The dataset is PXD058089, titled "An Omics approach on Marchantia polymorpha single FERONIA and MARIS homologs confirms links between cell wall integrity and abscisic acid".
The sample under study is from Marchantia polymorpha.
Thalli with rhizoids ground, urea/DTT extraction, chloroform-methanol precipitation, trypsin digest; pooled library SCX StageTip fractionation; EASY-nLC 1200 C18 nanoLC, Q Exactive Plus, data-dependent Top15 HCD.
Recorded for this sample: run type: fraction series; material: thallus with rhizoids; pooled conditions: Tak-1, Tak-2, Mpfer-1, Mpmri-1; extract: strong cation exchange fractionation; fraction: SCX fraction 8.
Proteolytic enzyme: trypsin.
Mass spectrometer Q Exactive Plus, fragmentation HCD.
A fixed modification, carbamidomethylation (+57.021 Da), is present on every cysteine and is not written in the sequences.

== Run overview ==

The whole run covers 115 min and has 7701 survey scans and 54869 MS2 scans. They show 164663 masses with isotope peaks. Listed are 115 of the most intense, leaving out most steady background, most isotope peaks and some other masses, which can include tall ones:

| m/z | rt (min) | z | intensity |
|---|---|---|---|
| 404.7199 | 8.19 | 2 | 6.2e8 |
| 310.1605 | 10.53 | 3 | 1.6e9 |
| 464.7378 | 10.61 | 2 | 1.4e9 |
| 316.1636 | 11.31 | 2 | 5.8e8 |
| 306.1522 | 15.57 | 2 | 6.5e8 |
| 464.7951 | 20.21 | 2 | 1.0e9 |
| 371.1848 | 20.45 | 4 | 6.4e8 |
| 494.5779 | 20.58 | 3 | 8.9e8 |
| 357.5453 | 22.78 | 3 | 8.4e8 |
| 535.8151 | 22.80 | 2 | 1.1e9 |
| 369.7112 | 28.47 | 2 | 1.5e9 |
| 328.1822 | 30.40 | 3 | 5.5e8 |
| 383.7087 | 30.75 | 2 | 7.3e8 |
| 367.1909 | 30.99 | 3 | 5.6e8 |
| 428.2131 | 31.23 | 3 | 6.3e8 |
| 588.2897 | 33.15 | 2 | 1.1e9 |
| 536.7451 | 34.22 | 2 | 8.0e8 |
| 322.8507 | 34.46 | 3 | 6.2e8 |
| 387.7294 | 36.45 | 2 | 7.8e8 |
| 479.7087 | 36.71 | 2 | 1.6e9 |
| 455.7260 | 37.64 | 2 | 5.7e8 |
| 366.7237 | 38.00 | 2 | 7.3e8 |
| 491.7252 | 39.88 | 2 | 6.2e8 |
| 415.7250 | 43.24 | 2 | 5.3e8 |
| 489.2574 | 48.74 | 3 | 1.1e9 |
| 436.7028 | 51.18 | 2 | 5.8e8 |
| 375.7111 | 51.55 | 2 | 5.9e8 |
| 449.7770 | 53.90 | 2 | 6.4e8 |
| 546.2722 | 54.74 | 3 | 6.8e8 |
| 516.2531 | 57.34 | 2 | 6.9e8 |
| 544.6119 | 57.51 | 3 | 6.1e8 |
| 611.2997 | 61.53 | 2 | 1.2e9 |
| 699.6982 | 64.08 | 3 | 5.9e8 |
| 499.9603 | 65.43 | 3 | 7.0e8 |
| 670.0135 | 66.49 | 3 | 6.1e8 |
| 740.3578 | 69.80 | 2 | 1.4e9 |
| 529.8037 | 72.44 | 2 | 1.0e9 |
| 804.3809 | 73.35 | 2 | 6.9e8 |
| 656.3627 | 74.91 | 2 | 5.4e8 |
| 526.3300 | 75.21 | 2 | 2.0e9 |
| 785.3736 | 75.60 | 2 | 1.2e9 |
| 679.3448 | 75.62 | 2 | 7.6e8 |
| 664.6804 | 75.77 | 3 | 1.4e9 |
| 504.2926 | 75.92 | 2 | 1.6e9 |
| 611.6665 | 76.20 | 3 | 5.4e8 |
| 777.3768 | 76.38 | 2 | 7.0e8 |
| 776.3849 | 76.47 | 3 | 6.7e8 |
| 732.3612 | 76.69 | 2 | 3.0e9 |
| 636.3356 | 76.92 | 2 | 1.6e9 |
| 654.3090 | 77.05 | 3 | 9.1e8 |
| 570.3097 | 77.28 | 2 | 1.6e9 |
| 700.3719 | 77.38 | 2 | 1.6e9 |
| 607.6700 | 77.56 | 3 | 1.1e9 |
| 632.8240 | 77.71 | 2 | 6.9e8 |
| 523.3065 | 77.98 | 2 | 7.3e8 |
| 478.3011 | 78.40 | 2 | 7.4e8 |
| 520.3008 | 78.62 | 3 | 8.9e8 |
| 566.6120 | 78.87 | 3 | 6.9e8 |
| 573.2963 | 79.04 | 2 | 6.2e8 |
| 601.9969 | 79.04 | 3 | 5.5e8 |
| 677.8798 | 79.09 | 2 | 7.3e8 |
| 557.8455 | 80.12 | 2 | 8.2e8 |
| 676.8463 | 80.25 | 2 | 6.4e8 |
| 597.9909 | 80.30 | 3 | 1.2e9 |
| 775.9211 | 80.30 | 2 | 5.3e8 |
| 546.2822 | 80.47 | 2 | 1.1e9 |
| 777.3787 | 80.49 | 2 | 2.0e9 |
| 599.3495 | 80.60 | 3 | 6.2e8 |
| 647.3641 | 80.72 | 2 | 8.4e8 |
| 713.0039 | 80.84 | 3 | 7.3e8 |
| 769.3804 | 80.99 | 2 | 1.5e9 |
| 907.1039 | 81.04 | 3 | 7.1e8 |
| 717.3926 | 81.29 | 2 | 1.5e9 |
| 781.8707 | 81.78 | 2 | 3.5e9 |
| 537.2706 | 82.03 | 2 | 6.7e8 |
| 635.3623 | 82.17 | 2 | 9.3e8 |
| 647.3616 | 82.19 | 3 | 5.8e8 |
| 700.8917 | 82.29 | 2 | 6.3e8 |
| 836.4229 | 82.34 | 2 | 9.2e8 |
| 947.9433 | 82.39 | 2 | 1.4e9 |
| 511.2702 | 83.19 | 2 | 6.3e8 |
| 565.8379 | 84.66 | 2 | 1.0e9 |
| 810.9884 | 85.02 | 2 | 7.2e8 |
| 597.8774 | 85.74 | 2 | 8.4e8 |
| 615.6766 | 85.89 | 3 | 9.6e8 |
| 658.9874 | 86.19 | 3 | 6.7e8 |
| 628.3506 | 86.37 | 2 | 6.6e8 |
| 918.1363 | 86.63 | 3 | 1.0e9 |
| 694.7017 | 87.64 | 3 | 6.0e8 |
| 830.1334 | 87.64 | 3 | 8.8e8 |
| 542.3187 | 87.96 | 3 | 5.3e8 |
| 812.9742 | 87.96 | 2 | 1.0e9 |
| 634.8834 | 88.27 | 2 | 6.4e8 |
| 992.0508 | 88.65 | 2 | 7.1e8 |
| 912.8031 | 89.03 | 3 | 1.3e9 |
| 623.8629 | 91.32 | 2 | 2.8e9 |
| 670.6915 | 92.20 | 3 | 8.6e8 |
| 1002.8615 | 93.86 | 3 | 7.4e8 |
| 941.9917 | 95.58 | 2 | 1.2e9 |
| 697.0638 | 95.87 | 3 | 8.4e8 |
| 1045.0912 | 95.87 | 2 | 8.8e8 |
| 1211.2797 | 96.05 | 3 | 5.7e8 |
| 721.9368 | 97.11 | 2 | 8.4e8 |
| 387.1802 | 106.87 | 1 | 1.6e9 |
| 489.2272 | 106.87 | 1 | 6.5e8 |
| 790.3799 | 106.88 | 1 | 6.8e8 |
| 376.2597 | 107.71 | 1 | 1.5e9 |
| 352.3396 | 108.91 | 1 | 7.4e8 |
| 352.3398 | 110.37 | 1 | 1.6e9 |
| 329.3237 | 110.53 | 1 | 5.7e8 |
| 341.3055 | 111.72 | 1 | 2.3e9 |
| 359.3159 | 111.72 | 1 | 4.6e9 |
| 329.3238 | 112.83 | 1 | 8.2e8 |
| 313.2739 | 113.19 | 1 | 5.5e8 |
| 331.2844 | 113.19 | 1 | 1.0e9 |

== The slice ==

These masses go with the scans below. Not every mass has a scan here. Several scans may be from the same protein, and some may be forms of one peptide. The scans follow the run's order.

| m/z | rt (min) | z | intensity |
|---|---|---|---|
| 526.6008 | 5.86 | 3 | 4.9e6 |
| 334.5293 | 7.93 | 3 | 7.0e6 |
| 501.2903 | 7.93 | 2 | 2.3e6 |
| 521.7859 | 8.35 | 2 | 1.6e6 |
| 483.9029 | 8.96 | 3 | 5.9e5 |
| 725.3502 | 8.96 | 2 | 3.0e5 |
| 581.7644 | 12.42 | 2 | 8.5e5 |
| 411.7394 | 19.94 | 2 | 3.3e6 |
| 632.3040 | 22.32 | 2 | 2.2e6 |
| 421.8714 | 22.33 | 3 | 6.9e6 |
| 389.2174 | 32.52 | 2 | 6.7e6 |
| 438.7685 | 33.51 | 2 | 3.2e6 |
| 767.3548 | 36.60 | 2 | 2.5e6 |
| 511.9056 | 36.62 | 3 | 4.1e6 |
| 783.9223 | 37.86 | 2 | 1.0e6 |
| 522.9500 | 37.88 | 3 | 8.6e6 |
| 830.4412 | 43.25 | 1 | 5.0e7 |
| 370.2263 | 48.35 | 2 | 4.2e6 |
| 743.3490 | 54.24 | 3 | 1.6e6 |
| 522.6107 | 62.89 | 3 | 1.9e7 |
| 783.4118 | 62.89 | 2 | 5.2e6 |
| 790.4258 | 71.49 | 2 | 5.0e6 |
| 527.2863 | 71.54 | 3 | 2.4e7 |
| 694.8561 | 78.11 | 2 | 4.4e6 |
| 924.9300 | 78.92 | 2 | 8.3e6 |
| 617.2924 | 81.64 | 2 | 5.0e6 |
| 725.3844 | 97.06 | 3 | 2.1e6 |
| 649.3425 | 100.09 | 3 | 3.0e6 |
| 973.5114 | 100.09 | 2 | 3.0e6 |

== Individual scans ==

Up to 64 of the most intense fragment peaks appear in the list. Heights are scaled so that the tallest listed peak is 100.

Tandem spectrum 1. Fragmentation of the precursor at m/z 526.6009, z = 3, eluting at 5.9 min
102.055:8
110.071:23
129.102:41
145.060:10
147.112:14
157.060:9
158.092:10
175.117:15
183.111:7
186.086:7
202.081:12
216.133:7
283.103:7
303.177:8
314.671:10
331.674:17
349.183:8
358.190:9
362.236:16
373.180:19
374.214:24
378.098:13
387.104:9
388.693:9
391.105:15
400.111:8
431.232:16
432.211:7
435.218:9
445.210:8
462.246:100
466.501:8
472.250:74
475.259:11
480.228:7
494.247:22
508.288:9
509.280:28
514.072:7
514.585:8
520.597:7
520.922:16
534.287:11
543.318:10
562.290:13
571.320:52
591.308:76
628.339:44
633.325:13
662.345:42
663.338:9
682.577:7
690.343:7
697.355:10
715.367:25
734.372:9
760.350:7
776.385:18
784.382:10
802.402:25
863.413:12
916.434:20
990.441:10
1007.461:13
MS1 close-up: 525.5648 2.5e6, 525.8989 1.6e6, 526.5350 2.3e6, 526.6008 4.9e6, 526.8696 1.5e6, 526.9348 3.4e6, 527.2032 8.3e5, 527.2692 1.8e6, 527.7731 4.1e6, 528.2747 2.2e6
Suggested sequence: RSEVVGSSNAGGDSKK
Certainty: 99%
From: Eukaryotic translation initiation factor 4 gamma 2 (AXG93_2145s1300, A0A176VZX5)
Explained peaks: imm. E at 102.06; y1-H2O at 129.10; int. GS at 145.06; y1 at 147.11; int. NA-CO at 158.09; int. NA at 186.09; int. SN at 202.08; int. SK at 216.13; b6(2+) at 314.67; y7(2+) at 331.67; b7-H2O(2+) at 349.18; b7(2+) at 358.19; y3 at 362.24; b3 at 373.18; y8(2+) at 388.69; y9(2+) at 432.21; b4 at 472.25; b10(2+) at 494.25; precursor-H2O(3+) at 520.60; precursor-NH3(3+) at 520.92; y5 at 534.29; a5 at 543.32; b5 at 571.32; y6 at 591.31; b6 at 628.34; y7 at 662.35; b7-H2O at 697.36; b7 at 715.37; y8 at 776.39; b8-H2O at 784.38; b8 at 802.40; y9 at 863.41; b9 at 916.43; y11-NH3 at 990.44; y11 at 1007.46

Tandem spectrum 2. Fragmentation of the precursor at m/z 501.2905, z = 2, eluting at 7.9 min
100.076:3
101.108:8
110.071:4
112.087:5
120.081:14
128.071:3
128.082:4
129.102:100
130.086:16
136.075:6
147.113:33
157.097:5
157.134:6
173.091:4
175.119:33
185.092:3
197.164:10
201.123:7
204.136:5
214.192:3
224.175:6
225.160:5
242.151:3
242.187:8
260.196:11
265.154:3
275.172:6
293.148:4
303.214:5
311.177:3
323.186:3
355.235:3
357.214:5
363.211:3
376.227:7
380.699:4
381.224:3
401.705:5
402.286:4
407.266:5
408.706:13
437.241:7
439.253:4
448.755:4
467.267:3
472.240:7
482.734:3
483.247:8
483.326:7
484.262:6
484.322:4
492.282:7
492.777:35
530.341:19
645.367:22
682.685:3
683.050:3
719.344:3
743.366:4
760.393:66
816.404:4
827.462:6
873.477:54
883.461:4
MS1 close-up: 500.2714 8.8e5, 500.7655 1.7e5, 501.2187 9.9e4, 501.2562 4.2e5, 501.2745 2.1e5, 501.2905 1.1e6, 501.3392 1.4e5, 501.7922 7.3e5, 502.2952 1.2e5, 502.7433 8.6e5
Suggested sequence: KLDDQVKR
Certainty: 99%
From: Eukaryotic translation initiation factor 4 gamma 2 (AXG93_2145s1300, A0A176VZX5)
Explained peaks: a1 at 101.11; imm. R-NH3 at 112.09; y1 at 175.12; a2 at 214.19; b2-H2O at 224.18; b2-NH3 at 225.16; b2 at 242.19; y2 at 303.21; y5(2+) at 323.19; b3 at 357.21; y6(2+) at 380.70; y3 at 402.29; y7(2+) at 437.24; b4 at 472.24; precursor-H2O(2+) at 492.28; precursor-NH3(2+) at 492.78; y4 at 530.34; y5 at 645.37; y6-NH3 at 743.37; y6 at 760.39; b7 at 827.46; y7 at 873.48

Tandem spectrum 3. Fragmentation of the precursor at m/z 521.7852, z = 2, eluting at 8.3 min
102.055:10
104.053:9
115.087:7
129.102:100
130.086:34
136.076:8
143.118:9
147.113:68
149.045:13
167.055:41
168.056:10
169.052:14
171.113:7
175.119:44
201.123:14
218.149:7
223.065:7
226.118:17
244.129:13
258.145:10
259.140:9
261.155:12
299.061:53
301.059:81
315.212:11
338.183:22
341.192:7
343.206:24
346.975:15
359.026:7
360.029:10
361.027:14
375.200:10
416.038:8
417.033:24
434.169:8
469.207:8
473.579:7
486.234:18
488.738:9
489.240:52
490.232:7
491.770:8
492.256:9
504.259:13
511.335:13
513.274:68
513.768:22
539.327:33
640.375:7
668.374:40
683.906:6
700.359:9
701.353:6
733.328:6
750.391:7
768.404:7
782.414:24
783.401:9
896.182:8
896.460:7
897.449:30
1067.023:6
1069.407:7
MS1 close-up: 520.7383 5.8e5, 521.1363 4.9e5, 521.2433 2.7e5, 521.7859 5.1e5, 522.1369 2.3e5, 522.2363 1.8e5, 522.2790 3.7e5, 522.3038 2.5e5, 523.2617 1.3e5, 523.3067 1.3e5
Suggested sequence: RSVPVENNK
Certainty: 99%
From: Eukaryotic translation initiation factor 4 gamma 2 (AXG93_2145s1300, A0A176VZX5)
Explained peaks: imm. E at 102.06; y1-H2O at 129.10; y1-NH3 at 130.09; y1 at 147.11; y2-NH3 at 244.13; y2 at 261.16; a3 at 315.21; b3 at 343.21; y3 at 375.20; y4-H2O at 486.23; a5 at 511.34; precursor-NH3(2+) at 513.27; b5 at 539.33; a6 at 640.38; b6 at 668.37; y6 at 700.36; b7 at 782.41; b8 at 896.46

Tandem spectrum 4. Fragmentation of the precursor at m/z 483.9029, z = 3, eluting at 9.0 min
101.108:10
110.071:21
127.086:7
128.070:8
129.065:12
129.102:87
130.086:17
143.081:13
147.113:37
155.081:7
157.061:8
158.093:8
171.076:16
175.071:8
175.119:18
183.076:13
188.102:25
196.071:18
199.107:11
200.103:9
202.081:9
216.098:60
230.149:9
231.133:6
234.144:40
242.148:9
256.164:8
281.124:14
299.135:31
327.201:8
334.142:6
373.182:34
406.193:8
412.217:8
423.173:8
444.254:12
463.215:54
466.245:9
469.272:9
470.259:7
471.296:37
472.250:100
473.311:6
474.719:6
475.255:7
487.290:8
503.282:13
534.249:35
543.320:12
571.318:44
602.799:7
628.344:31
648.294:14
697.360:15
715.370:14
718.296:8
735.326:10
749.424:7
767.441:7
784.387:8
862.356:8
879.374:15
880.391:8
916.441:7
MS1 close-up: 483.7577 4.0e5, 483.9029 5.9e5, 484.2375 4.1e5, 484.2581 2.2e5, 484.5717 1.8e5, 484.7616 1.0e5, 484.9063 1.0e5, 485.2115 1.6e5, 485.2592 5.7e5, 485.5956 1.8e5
Against scan 1, the neutral mass is about 128.09 Da lighter. The peaks in common include scan 1's b3, b4, b5, b6, b7, b9 and y1. Moved by the same mass: scan 1's y3 to 234.14 (y2 here), y5 to 406.19 (y4 here), y6 to 463.22 (y5 here), y7 to 534.25 (y6 here), y8 to 648.29 (y7 here).
Suggested sequence: RSEVVGSSNAGGDSK
Certainty: 99%
From: Eukaryotic translation initiation factor 4 gamma 2 (AXG93_2145s1300, A0A176VZX5)
Explained peaks: imm. K at 101.11; int. AG at 129.07; y1-H2O at 129.10; y1-NH3 at 130.09; y1 at 147.11; int. SS-H2O at 157.06; int. SS at 175.07; int. SN at 202.08; y2 at 234.14; int. VVG at 256.16; b3 at 373.18; y4 at 406.19; a4 at 444.25; y5 at 463.22; b4 at 472.25; y6 at 534.25; a5 at 543.32; b5 at 571.32; b6 at 628.34; y7 at 648.29; b7-H2O at 697.36; b7 at 715.37; y8-NH3 at 718.30; y8 at 735.33; b8-H2O at 784.39; y10-NH3 at 862.36; y10 at 879.37; b9 at 916.44

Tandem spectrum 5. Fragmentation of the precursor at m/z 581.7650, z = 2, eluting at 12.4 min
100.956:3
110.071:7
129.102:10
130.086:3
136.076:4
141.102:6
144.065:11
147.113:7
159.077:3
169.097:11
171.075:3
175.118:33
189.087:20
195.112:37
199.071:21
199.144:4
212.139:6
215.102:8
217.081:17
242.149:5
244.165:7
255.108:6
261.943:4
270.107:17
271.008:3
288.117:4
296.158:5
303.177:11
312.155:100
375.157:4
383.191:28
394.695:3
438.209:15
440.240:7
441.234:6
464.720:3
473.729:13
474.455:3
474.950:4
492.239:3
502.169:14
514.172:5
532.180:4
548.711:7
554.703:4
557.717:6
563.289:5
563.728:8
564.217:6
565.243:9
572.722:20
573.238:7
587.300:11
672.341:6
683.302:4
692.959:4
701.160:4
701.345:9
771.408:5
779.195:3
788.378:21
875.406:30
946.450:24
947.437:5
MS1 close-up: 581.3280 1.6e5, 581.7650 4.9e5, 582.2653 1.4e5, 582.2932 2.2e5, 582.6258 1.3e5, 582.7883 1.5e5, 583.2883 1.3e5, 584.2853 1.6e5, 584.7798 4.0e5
Suggested sequence: DTASSNFHQR
Certainty: 99%
From: Cytoplasmic tRNA 2-thiolation protein 2 (AXG93_4735s1050, A0A176WNP4)
Explained peaks: imm. H at 110.07; y1 at 175.12; a2 at 189.09; b2-H2O at 199.07; b2 at 217.08; b3-H2O at 270.11; b3 at 288.12; y2 at 303.18; b4 at 375.16; y6(2+) at 394.70; y7(2+) at 438.21; y3 at 440.24; y8-H2O(2+) at 464.72; y8(2+) at 473.73; y4 at 587.30; y5 at 701.35; y6 at 788.38; y7 at 875.41; y8 at 946.45

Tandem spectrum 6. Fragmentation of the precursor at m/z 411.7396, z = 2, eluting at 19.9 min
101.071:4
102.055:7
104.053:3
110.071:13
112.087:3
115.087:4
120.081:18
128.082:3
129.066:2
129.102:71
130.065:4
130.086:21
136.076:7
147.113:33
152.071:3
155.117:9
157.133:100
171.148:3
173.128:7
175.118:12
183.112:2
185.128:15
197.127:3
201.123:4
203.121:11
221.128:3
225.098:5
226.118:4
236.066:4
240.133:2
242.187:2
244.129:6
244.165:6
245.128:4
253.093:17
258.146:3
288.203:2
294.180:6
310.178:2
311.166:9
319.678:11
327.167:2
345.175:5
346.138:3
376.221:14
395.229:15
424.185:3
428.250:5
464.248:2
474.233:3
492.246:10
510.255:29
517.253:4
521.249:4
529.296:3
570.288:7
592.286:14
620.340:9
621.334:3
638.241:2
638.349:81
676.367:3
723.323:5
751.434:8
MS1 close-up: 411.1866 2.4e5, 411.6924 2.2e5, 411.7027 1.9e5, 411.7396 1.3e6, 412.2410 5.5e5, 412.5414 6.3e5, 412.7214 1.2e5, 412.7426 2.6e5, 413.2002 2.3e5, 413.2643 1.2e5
Suggested sequence: AIKDTFK
Certainty: 99%
From: Eukaryotic translation initiation factor 4 gamma 2 (AXG93_2145s1300, A0A176VZX5)
Explained peaks: imm. F at 120.08; y1-H2O at 129.10; y1-NH3 at 130.09; y1 at 147.11; a2 at 157.13; b2 at 185.13; int. IK at 242.19; int. KD at 244.13; y2 at 294.18; y5-NH3(2+) at 311.17; y5(2+) at 319.68; int. KDT-H2O at 327.17; int. KDT at 345.18; y6(2+) at 376.22; y3 at 395.23; b4 at 428.25; y4-H2O at 492.25; y4 at 510.26; b5 at 529.30; y5-H2O at 620.34; y5 at 638.35; b6 at 676.37; y6 at 751.43

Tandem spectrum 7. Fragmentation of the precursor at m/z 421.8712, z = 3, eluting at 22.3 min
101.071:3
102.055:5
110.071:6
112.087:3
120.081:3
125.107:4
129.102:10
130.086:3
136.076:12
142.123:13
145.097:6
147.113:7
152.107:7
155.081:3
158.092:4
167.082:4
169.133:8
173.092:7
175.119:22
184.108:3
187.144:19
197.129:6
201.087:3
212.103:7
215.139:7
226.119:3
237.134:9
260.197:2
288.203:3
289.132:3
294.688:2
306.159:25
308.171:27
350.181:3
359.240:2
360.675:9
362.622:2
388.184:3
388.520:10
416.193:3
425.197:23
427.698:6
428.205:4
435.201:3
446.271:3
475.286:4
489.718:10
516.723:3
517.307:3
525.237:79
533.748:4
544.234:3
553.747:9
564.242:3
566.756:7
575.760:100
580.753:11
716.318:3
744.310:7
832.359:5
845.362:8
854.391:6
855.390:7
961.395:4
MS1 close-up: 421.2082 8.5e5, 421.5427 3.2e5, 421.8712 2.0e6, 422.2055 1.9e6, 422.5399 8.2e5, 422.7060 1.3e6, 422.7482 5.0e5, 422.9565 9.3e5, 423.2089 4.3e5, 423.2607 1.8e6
Suggested sequence: LTAEEREEMR
Certainty: 99%
From: Eukaryotic translation initiation factor 4 gamma 2 (AXG93_2145s1300, A0A176VZX5)
Explained peaks: imm. E at 102.06; imm. R-NH3 at 112.09; int. TA-CO at 145.10; int. TA-H2O at 155.08; y1-NH3 at 158.09; int. TA at 173.09; y1 at 175.12; a2 at 187.14; b2-H2O at 197.13; int. AE at 201.09; b2 at 215.14; y2-NH3 at 289.13; y2 at 306.16; y5(2+) at 360.68; precursor-NH3(3+) at 416.19; y6(2+) at 425.20; y3 at 435.20; y7(2+) at 489.72; y8-NH3(2+) at 516.72; y8(2+) at 525.24; int. EERE at 544.23; y4 at 564.24; y9-H2O(2+) at 566.76; y9(2+) at 575.76; y6-NH3 at 832.36; y7-NH3 at 961.40

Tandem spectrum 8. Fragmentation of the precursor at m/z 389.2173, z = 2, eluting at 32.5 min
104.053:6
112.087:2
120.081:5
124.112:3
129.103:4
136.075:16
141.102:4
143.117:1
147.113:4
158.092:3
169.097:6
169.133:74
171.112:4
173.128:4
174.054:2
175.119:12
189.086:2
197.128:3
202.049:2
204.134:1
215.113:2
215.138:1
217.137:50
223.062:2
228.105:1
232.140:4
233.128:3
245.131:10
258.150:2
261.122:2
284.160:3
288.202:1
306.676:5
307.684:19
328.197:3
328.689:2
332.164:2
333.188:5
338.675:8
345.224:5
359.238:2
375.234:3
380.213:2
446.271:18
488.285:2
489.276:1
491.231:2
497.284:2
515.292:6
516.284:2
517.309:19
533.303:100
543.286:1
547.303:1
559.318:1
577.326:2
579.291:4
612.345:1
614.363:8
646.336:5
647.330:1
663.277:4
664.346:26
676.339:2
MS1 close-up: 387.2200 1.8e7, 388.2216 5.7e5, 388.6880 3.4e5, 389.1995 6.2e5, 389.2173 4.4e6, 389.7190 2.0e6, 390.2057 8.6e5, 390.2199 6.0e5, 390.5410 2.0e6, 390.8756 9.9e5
Suggested sequence: LMSTIGR
Certainty: 98%
From: Eukaryotic translation initiation factor 4 gamma 2 (AXG93_2145s1300, A0A176VZX5)
Explained peaks: imm. M at 104.05; imm. R-NH3 at 112.09; int. IG-CO at 143.12; y1-NH3 at 158.09; int. IG at 171.11; y1 at 175.12; int. ST at 189.09; int. TI-H2O at 197.13; y2-NH3 at 215.11; int. TI at 215.14; a2 at 217.14; y2 at 232.14; b2 at 245.13; y5-H2O(2+) at 258.15; y3-NH3 at 328.20; b3 at 332.16; y3 at 345.22; precursor-H2O(2+) at 380.21; y4 at 446.27; y5-H2O at 515.29; y5 at 533.30; y6-H2O at 646.34; y6 at 664.35

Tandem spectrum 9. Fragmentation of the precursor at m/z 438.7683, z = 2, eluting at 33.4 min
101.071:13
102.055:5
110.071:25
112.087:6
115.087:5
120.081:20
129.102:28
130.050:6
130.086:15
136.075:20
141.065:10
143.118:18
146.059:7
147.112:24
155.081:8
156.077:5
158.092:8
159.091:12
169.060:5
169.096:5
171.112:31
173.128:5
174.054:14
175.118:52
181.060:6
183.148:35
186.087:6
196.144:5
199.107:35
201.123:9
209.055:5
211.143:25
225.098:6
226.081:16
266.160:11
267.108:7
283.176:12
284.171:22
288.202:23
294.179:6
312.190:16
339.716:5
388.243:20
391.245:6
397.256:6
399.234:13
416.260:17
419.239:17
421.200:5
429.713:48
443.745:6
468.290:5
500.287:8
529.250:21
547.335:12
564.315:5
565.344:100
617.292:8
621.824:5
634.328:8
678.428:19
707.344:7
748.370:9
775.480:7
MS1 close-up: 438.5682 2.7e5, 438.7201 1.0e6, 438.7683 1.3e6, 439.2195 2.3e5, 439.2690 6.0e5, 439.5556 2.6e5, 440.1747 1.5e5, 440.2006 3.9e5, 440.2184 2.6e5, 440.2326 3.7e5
Suggested sequence: TPLPAIHK
Certainty: 99%
From: Eukaryotic translation initiation factor 4 gamma 2 (AXG93_2145s1300, A0A176VZX5)
Explained peaks: imm. H at 110.07; y1-H2O at 129.10; y1-NH3 at 130.09; y1 at 147.11; a2 at 171.11; b2 at 199.11; y2-H2O at 266.16; y5(2+) at 283.18; y2 at 284.17; b3-H2O at 294.18; b3 at 312.19; y6(2+) at 339.72; y7(2+) at 388.24; y3 at 397.26; int. PAIH at 419.24; y4 at 468.29; y5 at 565.34; y6 at 678.43; y7 at 775.48

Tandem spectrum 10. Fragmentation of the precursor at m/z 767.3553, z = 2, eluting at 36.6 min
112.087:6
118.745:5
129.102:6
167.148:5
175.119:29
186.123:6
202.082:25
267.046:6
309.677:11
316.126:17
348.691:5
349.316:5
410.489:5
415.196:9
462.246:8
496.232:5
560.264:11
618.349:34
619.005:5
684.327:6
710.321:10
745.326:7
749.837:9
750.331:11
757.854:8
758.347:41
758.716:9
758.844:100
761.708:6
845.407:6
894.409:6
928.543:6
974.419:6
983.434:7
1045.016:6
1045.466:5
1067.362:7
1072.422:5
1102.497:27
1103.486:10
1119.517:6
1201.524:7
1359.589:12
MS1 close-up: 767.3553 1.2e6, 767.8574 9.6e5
Suggested sequence: NSNVGAEEDRWTR
Certainty: 98%
From: Eukaryotic translation initiation factor 4 gamma 2 (AXG93_2145s1300, A0A176VZX5)
Explained peaks: imm. R-NH3 at 112.09; y1 at 175.12; b2 at 202.08; b3 at 316.13; b4 at 415.20; y3 at 462.25; y7(2+) at 496.23; y9(2+) at 560.26; y4 at 618.35; precursor-H2O(2+) at 758.35; precursor-NH3(2+) at 758.84; y8-NH3 at 1045.47; y9-NH3 at 1102.50; y9 at 1119.52; b12 at 1359.59

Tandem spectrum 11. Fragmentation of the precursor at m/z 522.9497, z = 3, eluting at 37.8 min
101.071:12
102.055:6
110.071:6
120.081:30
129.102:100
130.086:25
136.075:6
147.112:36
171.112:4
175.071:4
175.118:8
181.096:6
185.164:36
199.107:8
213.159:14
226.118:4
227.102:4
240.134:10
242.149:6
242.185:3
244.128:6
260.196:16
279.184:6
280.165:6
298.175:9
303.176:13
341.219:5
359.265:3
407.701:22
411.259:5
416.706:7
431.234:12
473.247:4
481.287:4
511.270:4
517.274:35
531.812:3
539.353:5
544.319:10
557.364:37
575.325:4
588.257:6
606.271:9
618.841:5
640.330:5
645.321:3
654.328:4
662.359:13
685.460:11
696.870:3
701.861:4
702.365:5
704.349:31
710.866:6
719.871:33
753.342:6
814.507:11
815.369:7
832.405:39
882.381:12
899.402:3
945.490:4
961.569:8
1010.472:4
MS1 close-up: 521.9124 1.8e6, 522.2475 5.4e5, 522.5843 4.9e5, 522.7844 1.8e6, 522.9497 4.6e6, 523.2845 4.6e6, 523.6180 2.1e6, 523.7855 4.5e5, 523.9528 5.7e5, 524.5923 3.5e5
Suggested sequence: KDSSSTFEKPTVLK
Certainty: 99%
From: Eukaryotic translation initiation factor 4 gamma 2 (AXG93_2145s1300, A0A176VZX5)
Explained peaks: imm. E at 102.06; imm. F at 120.08; y1-H2O at 129.10; y1-NH3 at 130.09; y1 at 147.11; int. PT-CO at 171.11; int. SS at 175.07; int. PT-H2O at 181.10; int. VL-CO at 185.16; int. PT at 199.11; int. VL at 213.16; b2-H2O at 226.12; b2-NH3 at 227.10; y2-H2O at 242.19; b2 at 244.13; y2 at 260.20; y5(2+) at 279.18; int. PTV-H2O at 280.17; int. PTV at 298.18; y3 at 359.27; int. PTVL at 411.26; y8(2+) at 481.29; precursor-NH3(3+) at 517.27; y9(2+) at 531.81; y5-H2O at 539.35; y5 at 557.36; y10(2+) at 575.33; b6-H2O at 588.26; b6 at 606.27; y11(2+) at 618.84; b12-H2O(2+) at 645.32; b12(2+) at 654.33; y12(2+) at 662.36; y6 at 685.46; b13-H2O(2+) at 701.86; b13-H2O(2+) 13C at 702.37; b13(2+) at 710.87; y13(2+) at 719.87; b7 at 753.34; y7 at 814.51; b8 at 882.38; y8 at 961.57; b9 at 1010.47

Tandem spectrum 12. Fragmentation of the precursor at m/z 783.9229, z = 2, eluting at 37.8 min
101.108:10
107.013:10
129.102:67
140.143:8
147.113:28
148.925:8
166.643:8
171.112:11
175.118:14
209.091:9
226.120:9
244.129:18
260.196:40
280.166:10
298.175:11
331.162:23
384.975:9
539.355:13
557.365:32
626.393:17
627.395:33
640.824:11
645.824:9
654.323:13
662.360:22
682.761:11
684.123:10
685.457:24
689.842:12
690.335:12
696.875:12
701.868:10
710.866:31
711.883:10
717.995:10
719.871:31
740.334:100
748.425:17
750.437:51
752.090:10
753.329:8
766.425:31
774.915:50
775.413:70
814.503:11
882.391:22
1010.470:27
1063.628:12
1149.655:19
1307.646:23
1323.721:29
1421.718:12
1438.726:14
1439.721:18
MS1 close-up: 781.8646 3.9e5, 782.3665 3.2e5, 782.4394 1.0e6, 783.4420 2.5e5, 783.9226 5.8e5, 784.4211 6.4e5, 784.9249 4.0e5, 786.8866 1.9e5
Same neutral mass as scan 11, in a different charge state and at about the same time. The peaks in common include that scan's b13(2+), y1, y2, y5, y6, y7, y12(2+) and y13(2+).
Suggested sequence: KDSSSTFEKPTVLK
Certainty: 99%
From: Eukaryotic translation initiation factor 4 gamma 2 (AXG93_2145s1300, A0A176VZX5)
Explained peaks: a1 at 101.11; y1-H2O at 129.10; y1 at 147.11; b2-H2O at 226.12; b2 at 244.13; y2 at 260.20; int. PTV-H2O at 280.17; int. PTV at 298.18; b3 at 331.16; y5-H2O at 539.36; y5 at 557.37; b12-NH3(2+) at 645.82; b12(2+) at 654.32; y12(2+) at 662.36; y6 at 685.46; b13-H2O(2+) at 701.87; b13(2+) at 710.87; y13(2+) at 719.87; b7 at 753.33; precursor-H2O(2+) at 774.92; precursor-NH3(2+) at 775.41; y7 at 814.50; b8 at 882.39; b9 at 1010.47; y10 at 1149.66; b12 at 1307.65; y12 at 1323.72; y13-NH3 at 1421.72; y13 at 1438.73; y13 13C at 1439.72

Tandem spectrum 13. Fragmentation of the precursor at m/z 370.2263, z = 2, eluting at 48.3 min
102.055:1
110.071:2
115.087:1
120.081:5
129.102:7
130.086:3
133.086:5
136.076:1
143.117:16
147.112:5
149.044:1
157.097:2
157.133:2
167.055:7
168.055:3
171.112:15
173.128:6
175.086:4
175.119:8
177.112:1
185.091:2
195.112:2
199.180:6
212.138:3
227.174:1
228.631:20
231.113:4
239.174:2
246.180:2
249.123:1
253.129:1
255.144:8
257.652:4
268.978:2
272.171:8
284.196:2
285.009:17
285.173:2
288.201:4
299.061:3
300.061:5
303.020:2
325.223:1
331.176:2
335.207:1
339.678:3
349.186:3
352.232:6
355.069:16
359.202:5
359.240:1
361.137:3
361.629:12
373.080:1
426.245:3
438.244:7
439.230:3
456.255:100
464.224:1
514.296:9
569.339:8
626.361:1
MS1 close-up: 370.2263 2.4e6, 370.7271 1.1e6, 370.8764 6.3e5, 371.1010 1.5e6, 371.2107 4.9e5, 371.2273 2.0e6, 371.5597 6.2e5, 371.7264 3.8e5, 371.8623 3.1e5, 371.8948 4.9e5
Suggested sequence: GLIPSPR
Certainty: 99%
From: Eukaryotic translation initiation factor 4 gamma 2 (AXG93_2145s1300, A0A176VZX5)
Explained peaks: a2 at 143.12; int. PS-CO at 157.10; b2 at 171.11; y1 at 175.12; int. PS at 185.09; int. LI-CO at 199.18; int. LI at 227.17; y4(2+) at 228.63; y2-NH3 at 255.14; y2 at 272.17; b3 at 284.20; y5(2+) at 285.17; y3 at 359.20; y4-H2O at 438.24; y4-NH3 at 439.23; y4 at 456.26; y5 at 569.34

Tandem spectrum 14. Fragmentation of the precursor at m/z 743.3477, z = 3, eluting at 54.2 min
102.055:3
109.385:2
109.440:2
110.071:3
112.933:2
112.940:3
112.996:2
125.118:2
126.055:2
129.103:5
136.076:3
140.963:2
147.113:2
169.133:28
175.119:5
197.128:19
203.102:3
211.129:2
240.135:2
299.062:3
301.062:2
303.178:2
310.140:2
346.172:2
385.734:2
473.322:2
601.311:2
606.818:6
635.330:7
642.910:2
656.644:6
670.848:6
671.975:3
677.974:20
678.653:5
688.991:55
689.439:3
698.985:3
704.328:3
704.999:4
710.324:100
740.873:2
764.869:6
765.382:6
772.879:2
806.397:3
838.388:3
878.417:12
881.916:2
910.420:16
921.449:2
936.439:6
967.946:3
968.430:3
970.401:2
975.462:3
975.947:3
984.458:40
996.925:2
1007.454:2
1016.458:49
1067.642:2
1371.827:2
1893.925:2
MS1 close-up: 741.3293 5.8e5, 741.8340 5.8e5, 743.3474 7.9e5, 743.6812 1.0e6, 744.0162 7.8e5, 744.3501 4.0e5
Suggested sequence: VPPDGSM(ox)GMAGPPGGFRPGGQSR
Certainty: 50%
Alternatives: VPPDGSMGM(ox)AGPPGGFRPGGQSR - 45%
Localization is not certain.
From: Eukaryotic translation initiation factor 4 gamma 2 (AXG93_2145s1300, A0A176VZX5)
Explained peaks (best match): a2 at 169.13; y1 at 175.12; b2 at 197.13; int. PPD at 310.14; y6 at 601.31; y12(2+) at 606.82; y13(2+) at 635.33; y14(2+) at 670.85; y21(3+) at 677.97; y22(3+) at 710.32; y16(2+) at 764.87; y17-CH4SO(2+) at 806.40; y17(2+) at 838.39; y19-CH4SO(2+) at 878.42; y18(2+) at 881.92; y19(2+) at 910.42; y20(2+) at 967.95; y21-CH4SO(2+) at 984.46; y21-H2O(2+) at 1007.45; y21(2+) at 1016.46

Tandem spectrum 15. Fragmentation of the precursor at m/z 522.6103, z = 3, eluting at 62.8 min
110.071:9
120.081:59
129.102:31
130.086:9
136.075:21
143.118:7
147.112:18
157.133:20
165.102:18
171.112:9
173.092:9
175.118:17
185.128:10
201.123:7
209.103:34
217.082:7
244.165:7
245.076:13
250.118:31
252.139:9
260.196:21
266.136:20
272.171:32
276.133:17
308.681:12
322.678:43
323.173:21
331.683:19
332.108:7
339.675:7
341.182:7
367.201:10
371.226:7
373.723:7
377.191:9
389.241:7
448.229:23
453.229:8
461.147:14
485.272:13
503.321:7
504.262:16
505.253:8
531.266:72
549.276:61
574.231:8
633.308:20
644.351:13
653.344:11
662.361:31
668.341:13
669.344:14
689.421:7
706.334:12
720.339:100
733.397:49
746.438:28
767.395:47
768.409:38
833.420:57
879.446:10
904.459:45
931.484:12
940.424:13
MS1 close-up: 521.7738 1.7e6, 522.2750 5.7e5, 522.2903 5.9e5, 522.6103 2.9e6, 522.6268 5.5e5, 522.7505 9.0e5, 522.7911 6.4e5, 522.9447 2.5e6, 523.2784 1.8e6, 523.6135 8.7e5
Suggested sequence: HAPAATLALSEDELK
Certainty: 99%
From: Eukaryotic translation initiation factor 4 gamma 2 (AXG93_2145s1300, A0A176VZX5)
Explained peaks: imm. H at 110.07; y1-H2O at 129.10; y1-NH3 at 130.09; y1 at 147.11; int. LA-CO at 157.13; int. AT at 173.09; int. LA at 185.13; int. LS at 201.12; b2 at 209.10; int. SE at 217.08; int. ED at 245.08; y2 at 260.20; b6-H2O(2+) at 266.14; b7-H2O(2+) at 322.68; b7(2+) at 331.68; int. SED at 332.11; int. PAAT at 341.18; b8(2+) at 367.20; y3-H2O at 371.23; b4 at 377.19; y3 at 389.24; b5 at 448.23; int. SEDE at 461.15; y4 at 504.26; b6-H2O at 531.27; b6 at 549.28; y5 at 633.31; b7-H2O at 644.35; b7 at 662.36; y6 at 720.34; b8 at 733.40; y7 at 833.42; y8 at 904.46

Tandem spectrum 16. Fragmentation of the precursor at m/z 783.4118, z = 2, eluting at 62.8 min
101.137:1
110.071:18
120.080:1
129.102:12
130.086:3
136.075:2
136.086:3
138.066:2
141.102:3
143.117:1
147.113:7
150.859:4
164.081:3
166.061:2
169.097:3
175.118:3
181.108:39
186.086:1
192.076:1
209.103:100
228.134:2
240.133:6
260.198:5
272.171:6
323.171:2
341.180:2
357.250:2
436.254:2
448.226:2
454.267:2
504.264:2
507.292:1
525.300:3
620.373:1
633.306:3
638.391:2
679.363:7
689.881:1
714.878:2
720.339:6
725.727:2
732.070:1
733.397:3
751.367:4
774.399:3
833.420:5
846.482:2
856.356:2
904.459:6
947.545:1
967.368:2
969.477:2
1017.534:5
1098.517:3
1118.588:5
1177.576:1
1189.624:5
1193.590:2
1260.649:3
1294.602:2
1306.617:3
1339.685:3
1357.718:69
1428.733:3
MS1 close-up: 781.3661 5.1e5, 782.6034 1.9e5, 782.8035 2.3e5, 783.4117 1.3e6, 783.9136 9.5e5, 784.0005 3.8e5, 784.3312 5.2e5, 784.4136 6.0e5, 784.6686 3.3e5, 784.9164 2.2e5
Same neutral mass as scan 15, at another charge and at about the same time. The peaks in common include scan 15's b8, y1, y2, y4, y5, y6, y7 and y8.
Suggested sequence: HAPAATLALSEDELK
Certainty: 99%
From: Eukaryotic translation initiation factor 4 gamma 2 (AXG93_2145s1300, A0A176VZX5)
Explained peaks: imm. H at 110.07; y1-H2O at 129.10; y1-NH3 at 130.09; int. AP-CO at 141.10; y1 at 147.11; int. AP at 169.10; a2 at 181.11; b2 at 209.10; int. APA at 240.13; y2 at 260.20; int. PAAT at 341.18; b5 at 448.23; int. PAATL at 454.27; y4 at 504.26; int. PAATLA at 525.30; y5 at 633.31; y13(2+) at 679.36; y14(2+) at 714.88; y6 at 720.34; b8 at 733.40; precursor-H2O(2+) at 774.40; y7 at 833.42; b9 at 846.48; y8 at 904.46; y9 at 1017.53; y10 at 1118.59; b12 at 1177.58; y11 at 1189.62; y12 at 1260.65; b13 at 1306.62; y13-H2O at 1339.69; y13 at 1357.72; y14 at 1428.73

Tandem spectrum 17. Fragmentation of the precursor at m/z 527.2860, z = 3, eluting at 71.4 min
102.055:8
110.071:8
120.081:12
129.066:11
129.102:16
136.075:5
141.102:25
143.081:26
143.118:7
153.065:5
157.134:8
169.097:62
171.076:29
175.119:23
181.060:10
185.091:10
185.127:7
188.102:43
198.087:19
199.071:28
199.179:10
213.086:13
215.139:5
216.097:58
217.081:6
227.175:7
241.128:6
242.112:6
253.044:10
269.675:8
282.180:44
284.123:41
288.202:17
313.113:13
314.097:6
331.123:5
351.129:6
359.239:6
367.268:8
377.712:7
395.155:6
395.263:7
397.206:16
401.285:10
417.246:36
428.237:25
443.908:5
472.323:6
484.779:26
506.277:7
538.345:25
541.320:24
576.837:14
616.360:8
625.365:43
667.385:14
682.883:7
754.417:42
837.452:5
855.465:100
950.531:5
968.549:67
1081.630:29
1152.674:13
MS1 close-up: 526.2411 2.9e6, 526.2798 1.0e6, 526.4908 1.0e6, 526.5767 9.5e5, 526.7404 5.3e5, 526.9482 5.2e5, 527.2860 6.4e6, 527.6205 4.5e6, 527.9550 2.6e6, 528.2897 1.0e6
Suggested sequence: NTDPALLTSEHILR
Certainty: 99%
From: Eukaryotic translation initiation factor 4 gamma 2 (AXG93_2145s1300, A0A176VZX5)
Explained peaks: imm. E at 102.06; imm. H at 110.07; int. PA-CO at 141.10; int. AL-CO at 157.13; int. PA at 169.10; y1 at 175.12; int. DP-CO at 185.09; int. AL at 185.13; a2 at 188.10; b2-H2O at 198.09; b2-NH3 at 199.07; int. LL-CO at 199.18; int. DP at 213.09; int. LT at 215.14; b2 at 216.10; int. TD at 217.08; int. LL at 227.18; y4(2+) at 269.68; int. PAL at 282.18; int. DPA at 284.12; y2 at 288.20; b3-H2O at 313.11; b3-NH3 at 314.10; b3 at 331.12; y6(2+) at 377.71; int. PALL at 395.26; int. DPAL at 397.21; y3 at 401.29; y11(3+) at 417.25; y7(2+) at 428.24; y8(2+) at 484.78; y4 at 538.35; y9(2+) at 541.32; y10(2+) at 576.84; y11-H2O(2+) at 616.36; y11(2+) at 625.37; y5 at 667.39; y12(2+) at 682.88; y6 at 754.42; y7-H2O at 837.45; y7 at 855.47; y8-H2O at 950.53; y8 at 968.55; y9 at 1081.63; y10 at 1152.67

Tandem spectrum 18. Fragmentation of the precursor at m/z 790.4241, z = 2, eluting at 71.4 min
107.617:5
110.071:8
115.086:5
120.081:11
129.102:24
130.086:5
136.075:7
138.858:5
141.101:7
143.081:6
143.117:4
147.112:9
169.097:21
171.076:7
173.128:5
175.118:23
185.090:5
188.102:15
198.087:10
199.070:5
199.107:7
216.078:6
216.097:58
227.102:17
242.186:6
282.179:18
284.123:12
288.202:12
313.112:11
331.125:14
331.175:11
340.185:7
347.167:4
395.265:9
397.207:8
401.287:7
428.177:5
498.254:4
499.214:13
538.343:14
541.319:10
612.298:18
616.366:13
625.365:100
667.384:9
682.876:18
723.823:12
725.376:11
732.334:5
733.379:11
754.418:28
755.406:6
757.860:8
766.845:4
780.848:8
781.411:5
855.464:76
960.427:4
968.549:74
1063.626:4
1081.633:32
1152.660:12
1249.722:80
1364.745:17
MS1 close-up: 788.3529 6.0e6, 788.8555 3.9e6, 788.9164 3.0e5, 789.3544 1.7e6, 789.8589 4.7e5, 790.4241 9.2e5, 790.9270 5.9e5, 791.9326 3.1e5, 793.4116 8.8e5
Same neutral mass as scan 17, in a different charge state and at about the same time. The peaks in common include scan 17's y6, y7, y8, y9, y9(2+), y10, y11(2+) and y12(2+).
Suggested sequence: NTDPALLTSEHILR
Certainty: 99%
From: Eukaryotic translation initiation factor 4 gamma 2 (AXG93_2145s1300, A0A176VZX5)
Explained peaks: imm. H at 110.07; int. PA-CO at 141.10; int. PA at 169.10; y1 at 175.12; a2 at 188.10; b2-H2O at 198.09; b2-NH3 at 199.07; b2 at 216.10; int. PAL at 282.18; int. DPA at 284.12; y2 at 288.20; b3-H2O at 313.11; b3 at 331.13; int. PALL at 395.27; int. DPAL at 397.21; y3 at 401.29; b4 at 428.18; b5 at 499.21; y4 at 538.34; y9(2+) at 541.32; b6 at 612.30; y11-H2O(2+) at 616.37; y11(2+) at 625.37; y5 at 667.38; y12(2+) at 682.88; b7 at 725.38; y6 at 754.42; precursor-H2O(2+) at 781.41; y7 at 855.46; y8 at 968.55; y9-H2O at 1063.63; y9 at 1081.63; y10 at 1152.66; y11 at 1249.72; y12 at 1364.75

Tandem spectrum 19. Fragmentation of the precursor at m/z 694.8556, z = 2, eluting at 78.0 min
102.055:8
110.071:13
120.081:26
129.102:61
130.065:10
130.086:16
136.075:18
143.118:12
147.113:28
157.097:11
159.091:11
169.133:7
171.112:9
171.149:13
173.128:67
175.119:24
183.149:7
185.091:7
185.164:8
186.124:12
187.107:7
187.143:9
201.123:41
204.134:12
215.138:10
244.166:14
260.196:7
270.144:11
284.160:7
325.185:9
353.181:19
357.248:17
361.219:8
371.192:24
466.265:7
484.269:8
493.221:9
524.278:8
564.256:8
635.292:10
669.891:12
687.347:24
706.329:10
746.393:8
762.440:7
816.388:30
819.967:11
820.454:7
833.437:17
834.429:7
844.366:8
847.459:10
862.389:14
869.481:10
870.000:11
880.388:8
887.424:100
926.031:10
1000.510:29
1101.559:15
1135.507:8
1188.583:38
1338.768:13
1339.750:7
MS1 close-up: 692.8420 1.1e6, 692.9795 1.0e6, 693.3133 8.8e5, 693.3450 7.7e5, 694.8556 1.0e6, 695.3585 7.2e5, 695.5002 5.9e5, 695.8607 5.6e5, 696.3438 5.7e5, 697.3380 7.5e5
Suggested sequence: SLSTIAEYYSVR
Certainty: 99%
From: Eukaryotic translation initiation factor 4 gamma 2 (AXG93_2145s1300, A0A176VZX5)
Explained peaks: imm. E at 102.06; imm. Y at 136.08; a2 at 173.13; y1 at 175.12; int. SV at 187.11; int. TI-CO at 187.14; b2 at 201.12; int. TI at 215.14; b3-H2O at 270.14; y3 at 361.22; b4-H2O at 371.19; y4 at 524.28; y5 at 687.35; y6 at 816.39; y7 at 887.42; y8 at 1000.51; y9 at 1101.56; y10 at 1188.58

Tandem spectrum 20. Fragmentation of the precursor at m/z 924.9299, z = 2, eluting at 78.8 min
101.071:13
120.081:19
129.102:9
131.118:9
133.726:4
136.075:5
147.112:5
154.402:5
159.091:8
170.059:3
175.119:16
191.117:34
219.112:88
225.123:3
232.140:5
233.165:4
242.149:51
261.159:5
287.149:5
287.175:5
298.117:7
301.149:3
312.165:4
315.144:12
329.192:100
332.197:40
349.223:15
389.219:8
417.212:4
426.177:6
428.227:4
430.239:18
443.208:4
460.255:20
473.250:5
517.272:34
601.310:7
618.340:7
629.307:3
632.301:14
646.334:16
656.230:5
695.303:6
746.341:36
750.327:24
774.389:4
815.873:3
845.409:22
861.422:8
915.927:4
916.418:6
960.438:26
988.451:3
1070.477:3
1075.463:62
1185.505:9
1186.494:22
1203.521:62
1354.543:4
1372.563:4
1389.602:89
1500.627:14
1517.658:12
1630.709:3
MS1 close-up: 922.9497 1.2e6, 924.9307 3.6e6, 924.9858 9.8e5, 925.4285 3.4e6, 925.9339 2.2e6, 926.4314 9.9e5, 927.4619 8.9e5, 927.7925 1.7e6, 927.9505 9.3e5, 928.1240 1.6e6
Suggested sequence: AFLQWQDDVNDSTPGR
Certainty: 99%
From: Eukaryotic translation initiation factor 4 gamma 2 (AXG93_2145s1300, A0A176VZX5)
Explained peaks: imm. Q at 101.07; imm. F at 120.08; imm. W at 159.09; y1 at 175.12; a2 at 191.12; b2 at 219.11; y2 at 232.14; int. FL-CO at 233.17; int. LQ at 242.15; int. FL at 261.16; int. QW-CO at 287.15; y3-NH3 at 312.17; int. QW at 315.14; y3 at 329.19; b3 at 332.20; int. FLQ at 389.22; int. LQW at 428.23; y4 at 430.24; b4 at 460.26; y5 at 517.27; a5 at 618.34; b5-NH3 at 629.31; y6 at 632.30; b5 at 646.33; y12(2+) at 695.30; y7 at 746.34; y13-H2O(2+) at 750.33; b6 at 774.39; y14(2+) at 815.87; y8 at 845.41; precursor-H2O(2+) at 915.93; precursor-NH3(2+) at 916.42; y9 at 960.44; y10 at 1075.46; y11-H2O at 1185.51; y11-NH3 at 1186.49; y11 at 1203.52; y12-NH3 at 1372.56; y12 at 1389.60; y13-NH3 at 1500.63; y13 at 1517.66

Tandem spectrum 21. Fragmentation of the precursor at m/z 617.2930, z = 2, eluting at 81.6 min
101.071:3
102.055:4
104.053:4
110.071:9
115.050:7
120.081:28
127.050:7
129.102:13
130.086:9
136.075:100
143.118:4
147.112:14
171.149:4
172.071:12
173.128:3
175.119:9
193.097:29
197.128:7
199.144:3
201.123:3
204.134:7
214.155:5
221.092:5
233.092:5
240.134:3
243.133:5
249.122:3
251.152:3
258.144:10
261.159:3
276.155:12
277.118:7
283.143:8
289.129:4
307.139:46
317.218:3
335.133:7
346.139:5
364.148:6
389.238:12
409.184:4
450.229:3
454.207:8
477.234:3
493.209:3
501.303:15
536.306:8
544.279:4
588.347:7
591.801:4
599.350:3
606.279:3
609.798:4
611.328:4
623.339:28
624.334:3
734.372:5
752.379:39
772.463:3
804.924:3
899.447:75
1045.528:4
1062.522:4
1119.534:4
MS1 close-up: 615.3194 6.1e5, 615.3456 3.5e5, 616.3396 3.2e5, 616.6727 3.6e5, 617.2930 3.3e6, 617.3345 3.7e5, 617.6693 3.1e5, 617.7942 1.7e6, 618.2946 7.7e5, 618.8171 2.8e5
Suggested sequence: GGGYFESFLEK
Certainty: 99%
From: Eukaryotic translation initiation factor 4 gamma 2 (AXG93_2145s1300, A0A176VZX5)
Explained peaks: imm. E at 102.06; b2 at 115.05; imm. F at 120.08; y1-H2O at 129.10; y1-NH3 at 130.09; imm. Y at 136.08; y1 at 147.11; b3 at 172.07; int. GY-CO at 193.10; int. GY at 221.09; int. LE at 243.13; int. FE-CO at 249.12; y2-H2O at 258.14; int. FL at 261.16; y2 at 276.16; int. FE at 277.12; a4 at 307.14; b4 at 335.13; int. FES-H2O at 346.14; int. FES at 364.15; y3 at 389.24; y7(2+) at 450.23; int. ESFL at 477.23; y4 at 536.31; y5 at 623.34; y6-H2O at 734.37; y6 at 752.38; y7 at 899.45; y9 at 1119.53

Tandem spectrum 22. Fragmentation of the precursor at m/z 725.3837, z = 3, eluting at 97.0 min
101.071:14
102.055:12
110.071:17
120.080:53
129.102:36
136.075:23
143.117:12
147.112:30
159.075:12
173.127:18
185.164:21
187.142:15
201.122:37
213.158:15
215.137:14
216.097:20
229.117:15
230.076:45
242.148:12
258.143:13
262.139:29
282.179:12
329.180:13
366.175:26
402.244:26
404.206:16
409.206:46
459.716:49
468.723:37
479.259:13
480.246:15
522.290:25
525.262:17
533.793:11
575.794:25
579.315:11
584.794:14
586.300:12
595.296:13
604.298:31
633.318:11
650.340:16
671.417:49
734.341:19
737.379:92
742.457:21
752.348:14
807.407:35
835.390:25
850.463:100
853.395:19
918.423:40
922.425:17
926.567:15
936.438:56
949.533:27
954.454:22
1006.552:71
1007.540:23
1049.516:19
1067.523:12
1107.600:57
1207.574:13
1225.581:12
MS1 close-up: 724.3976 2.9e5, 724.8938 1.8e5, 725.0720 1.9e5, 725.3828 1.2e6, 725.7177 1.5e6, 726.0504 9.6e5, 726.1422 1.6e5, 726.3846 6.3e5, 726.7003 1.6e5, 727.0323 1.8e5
Suggested sequence: EVHIDSATTLTGVISQIFDK
Certainty: 99%
From: Eukaryotic translation initiation factor 4 gamma 2 (AXG93_2145s1300, A0A176VZX5)
Explained peaks: imm. Q at 101.07; a1 at 102.06; imm. H at 110.07; imm. F at 120.08; y1-H2O at 129.10; y1 at 147.11; int. SA at 159.08; int. VI-CO at 185.16; int. TL-CO at 187.14; a2 at 201.12; int. VI at 213.16; int. TL at 215.14; int. SQ at 216.10; b2 at 229.12; int. QI at 242.15; int. TGV at 258.14; y2 at 262.14; int. ISQ at 329.18; b3 at 366.18; y3 at 409.21; b9-H2O(2+) at 468.72; b4 at 479.26; y4 at 522.29; b10-H2O(2+) at 525.26; b11(2+) at 584.79; b12-H2O(2+) at 604.30; y5-NH3 at 633.32; b7-H2O at 734.34; y6 at 737.38; b7 at 752.35; b8-H2O at 835.39; y7 at 850.46; b8 at 853.40; b9-H2O at 936.44; y8 at 949.53; b9 at 954.45; y9 at 1006.55; b10-H2O at 1049.52; b10 at 1067.52; y10 at 1107.60

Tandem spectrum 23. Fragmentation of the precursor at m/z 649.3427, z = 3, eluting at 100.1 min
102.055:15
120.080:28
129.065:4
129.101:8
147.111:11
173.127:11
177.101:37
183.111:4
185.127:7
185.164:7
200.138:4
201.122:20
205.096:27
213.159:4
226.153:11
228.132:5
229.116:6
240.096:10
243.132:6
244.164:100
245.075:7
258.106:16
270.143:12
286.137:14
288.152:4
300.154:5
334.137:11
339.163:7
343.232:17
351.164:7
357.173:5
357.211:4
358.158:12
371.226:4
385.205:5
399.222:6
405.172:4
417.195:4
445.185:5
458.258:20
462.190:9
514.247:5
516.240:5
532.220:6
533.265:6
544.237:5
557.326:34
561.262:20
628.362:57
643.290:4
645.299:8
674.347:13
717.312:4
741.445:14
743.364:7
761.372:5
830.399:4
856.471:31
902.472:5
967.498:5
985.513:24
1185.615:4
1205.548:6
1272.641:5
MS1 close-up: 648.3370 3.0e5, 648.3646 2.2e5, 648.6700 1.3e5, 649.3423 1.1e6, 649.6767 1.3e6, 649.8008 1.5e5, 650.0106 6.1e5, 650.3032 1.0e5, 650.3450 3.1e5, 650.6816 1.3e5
Suggested sequence: GFEQVLSSLEDLAVDVPK
Certainty: 99%
From: Eukaryotic translation initiation factor 4 gamma 2 (AXG93_2145s1300, A0A176VZX5)
Explained peaks: imm. E at 102.06; imm. F at 120.08; y1-H2O at 129.10; y1 at 147.11; int. LS-CO at 173.13; a2 at 177.10; int. LS-H2O at 183.11; int. LA at 185.13; int. VL-CO at 185.16; int. QV-CO at 200.14; int. LS at 201.12; b2 at 205.10; int. VL at 213.16; y2-H2O at 226.15; int. QV at 228.13; int. DL at 229.12; int. EQ-H2O at 240.10; int. LE at 243.13; y2 at 244.16; int. ED at 245.08; int. EQ at 258.11; int. LSS-H2O at 270.14; int. AVD at 286.14; int. LSS at 288.15; int. DLA at 300.15; b3 at 334.14; int. EQV-H2O at 339.16; y3 at 343.23; int. EQV at 357.17; int. LED at 358.16; y7(2+) at 371.23; int. AVDV at 385.21; int. DLAV at 399.22; int. FEQ at 405.17; int. SSLE at 417.20; y4 at 458.26; b4 at 462.19; a5 at 533.27; b5-NH3 at 544.24; y5 at 557.33; b5 at 561.26; y6 at 628.36; b6 at 674.35; y7 at 741.45; b7-H2O at 743.36; b7 at 761.37; b8-H2O at 830.40; y8 at 856.47; y9-H2O at 967.50; y9 at 985.51

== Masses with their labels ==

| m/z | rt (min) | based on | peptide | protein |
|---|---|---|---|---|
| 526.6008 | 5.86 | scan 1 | RSEVVGSSNAGGDSKK | Eukaryotic translation initiation factor 4 gamma 2 (A0A176VZX5) |
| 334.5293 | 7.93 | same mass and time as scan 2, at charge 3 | KLDDQVKR | Eukaryotic translation initiation factor 4 gamma 2 (A0A176VZX5) |
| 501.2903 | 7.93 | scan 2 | KLDDQVKR | Eukaryotic translation initiation factor 4 gamma 2 (A0A176VZX5) |
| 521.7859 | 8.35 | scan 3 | RSVPVENNK | Eukaryotic translation initiation factor 4 gamma 2 (A0A176VZX5) |
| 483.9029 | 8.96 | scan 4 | RSEVVGSSNAGGDSK | Eukaryotic translation initiation factor 4 gamma 2 (A0A176VZX5) |
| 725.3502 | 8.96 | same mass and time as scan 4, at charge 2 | RSEVVGSSNAGGDSK | Eukaryotic translation initiation factor 4 gamma 2 (A0A176VZX5) |
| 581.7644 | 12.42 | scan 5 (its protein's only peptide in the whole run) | DTASSNFHQR | Cytoplasmic tRNA 2-thiolation protein 2 (A0A176WNP4) (rests on one peptide) |
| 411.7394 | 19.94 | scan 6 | AIKDTFK | Eukaryotic translation initiation factor 4 gamma 2 (A0A176VZX5) |
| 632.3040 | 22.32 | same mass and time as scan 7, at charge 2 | LTAEEREEMR | Eukaryotic translation initiation factor 4 gamma 2 (A0A176VZX5) |
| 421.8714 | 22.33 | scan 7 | LTAEEREEMR | Eukaryotic translation initiation factor 4 gamma 2 (A0A176VZX5) |
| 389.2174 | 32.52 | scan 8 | LMSTIGR | Eukaryotic translation initiation factor 4 gamma 2 (A0A176VZX5) |
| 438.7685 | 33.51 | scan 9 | TPLPAIHK | Eukaryotic translation initiation factor 4 gamma 2 (A0A176VZX5) |
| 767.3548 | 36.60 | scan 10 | NSNVGAEEDRWTR | Eukaryotic translation initiation factor 4 gamma 2 (A0A176VZX5) |
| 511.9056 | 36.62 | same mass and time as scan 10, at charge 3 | NSNVGAEEDRWTR | Eukaryotic translation initiation factor 4 gamma 2 (A0A176VZX5) |
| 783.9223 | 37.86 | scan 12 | KDSSSTFEKPTVLK | Eukaryotic translation initiation factor 4 gamma 2 (A0A176VZX5) |
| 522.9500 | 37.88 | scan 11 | KDSSSTFEKPTVLK | Eukaryotic translation initiation factor 4 gamma 2 (A0A176VZX5) |
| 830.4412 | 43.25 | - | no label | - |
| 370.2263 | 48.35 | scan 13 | GLIPSPR | Eukaryotic translation initiation factor 4 gamma 2 (A0A176VZX5) |
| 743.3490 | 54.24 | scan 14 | VPPDGSM(ox)GMAGPPGGFRPGGQSR (site uncertain) | Eukaryotic translation initiation factor 4 gamma 2 (A0A176VZX5) |
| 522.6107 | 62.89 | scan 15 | HAPAATLALSEDELK | Eukaryotic translation initiation factor 4 gamma 2 (A0A176VZX5) |
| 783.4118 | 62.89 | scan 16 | HAPAATLALSEDELK | Eukaryotic translation initiation factor 4 gamma 2 (A0A176VZX5) |
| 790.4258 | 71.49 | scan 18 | NTDPALLTSEHILR | Eukaryotic translation initiation factor 4 gamma 2 (A0A176VZX5) |
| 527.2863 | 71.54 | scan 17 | NTDPALLTSEHILR | Eukaryotic translation initiation factor 4 gamma 2 (A0A176VZX5) |
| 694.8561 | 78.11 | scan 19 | SLSTIAEYYSVR | Eukaryotic translation initiation factor 4 gamma 2 (A0A176VZX5) |
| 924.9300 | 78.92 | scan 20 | AFLQWQDDVNDSTPGR | Eukaryotic translation initiation factor 4 gamma 2 (A0A176VZX5) |
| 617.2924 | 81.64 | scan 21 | GGGYFESFLEK | Eukaryotic translation initiation factor 4 gamma 2 (A0A176VZX5) |
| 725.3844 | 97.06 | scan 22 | EVHIDSATTLTGVISQIFDK | Eukaryotic translation initiation factor 4 gamma 2 (A0A176VZX5) |
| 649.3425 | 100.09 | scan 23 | GFEQVLSSLEDLAVDVPK | Eukaryotic translation initiation factor 4 gamma 2 (A0A176VZX5) |
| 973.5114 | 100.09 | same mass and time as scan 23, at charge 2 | GFEQVLSSLEDLAVDVPK | Eukaryotic translation initiation factor 4 gamma 2 (A0A176VZX5) |

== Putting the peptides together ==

- Scans 1, 2, 3, 4, 6, 7, 8, 9, 10, 11, 12, 13, 14, 15, 16, 17, 18, 19, 20, 21, 22 and 23: 19 peptides of Eukaryotic translation initiation factor 4 gamma 2 (AXG93_2145s1300, A0A176VZX5). These scans cover residues 1468-1503, 1610-1622, 1633-1655, 1735-1749, 1791-1810, 1877-1886, 1939-1945, 2244-2258, 2261-2272, 2321-2352, 2439-2449, 2507-2515, 2588-2603 and 2606-2612 of its 2629 residues.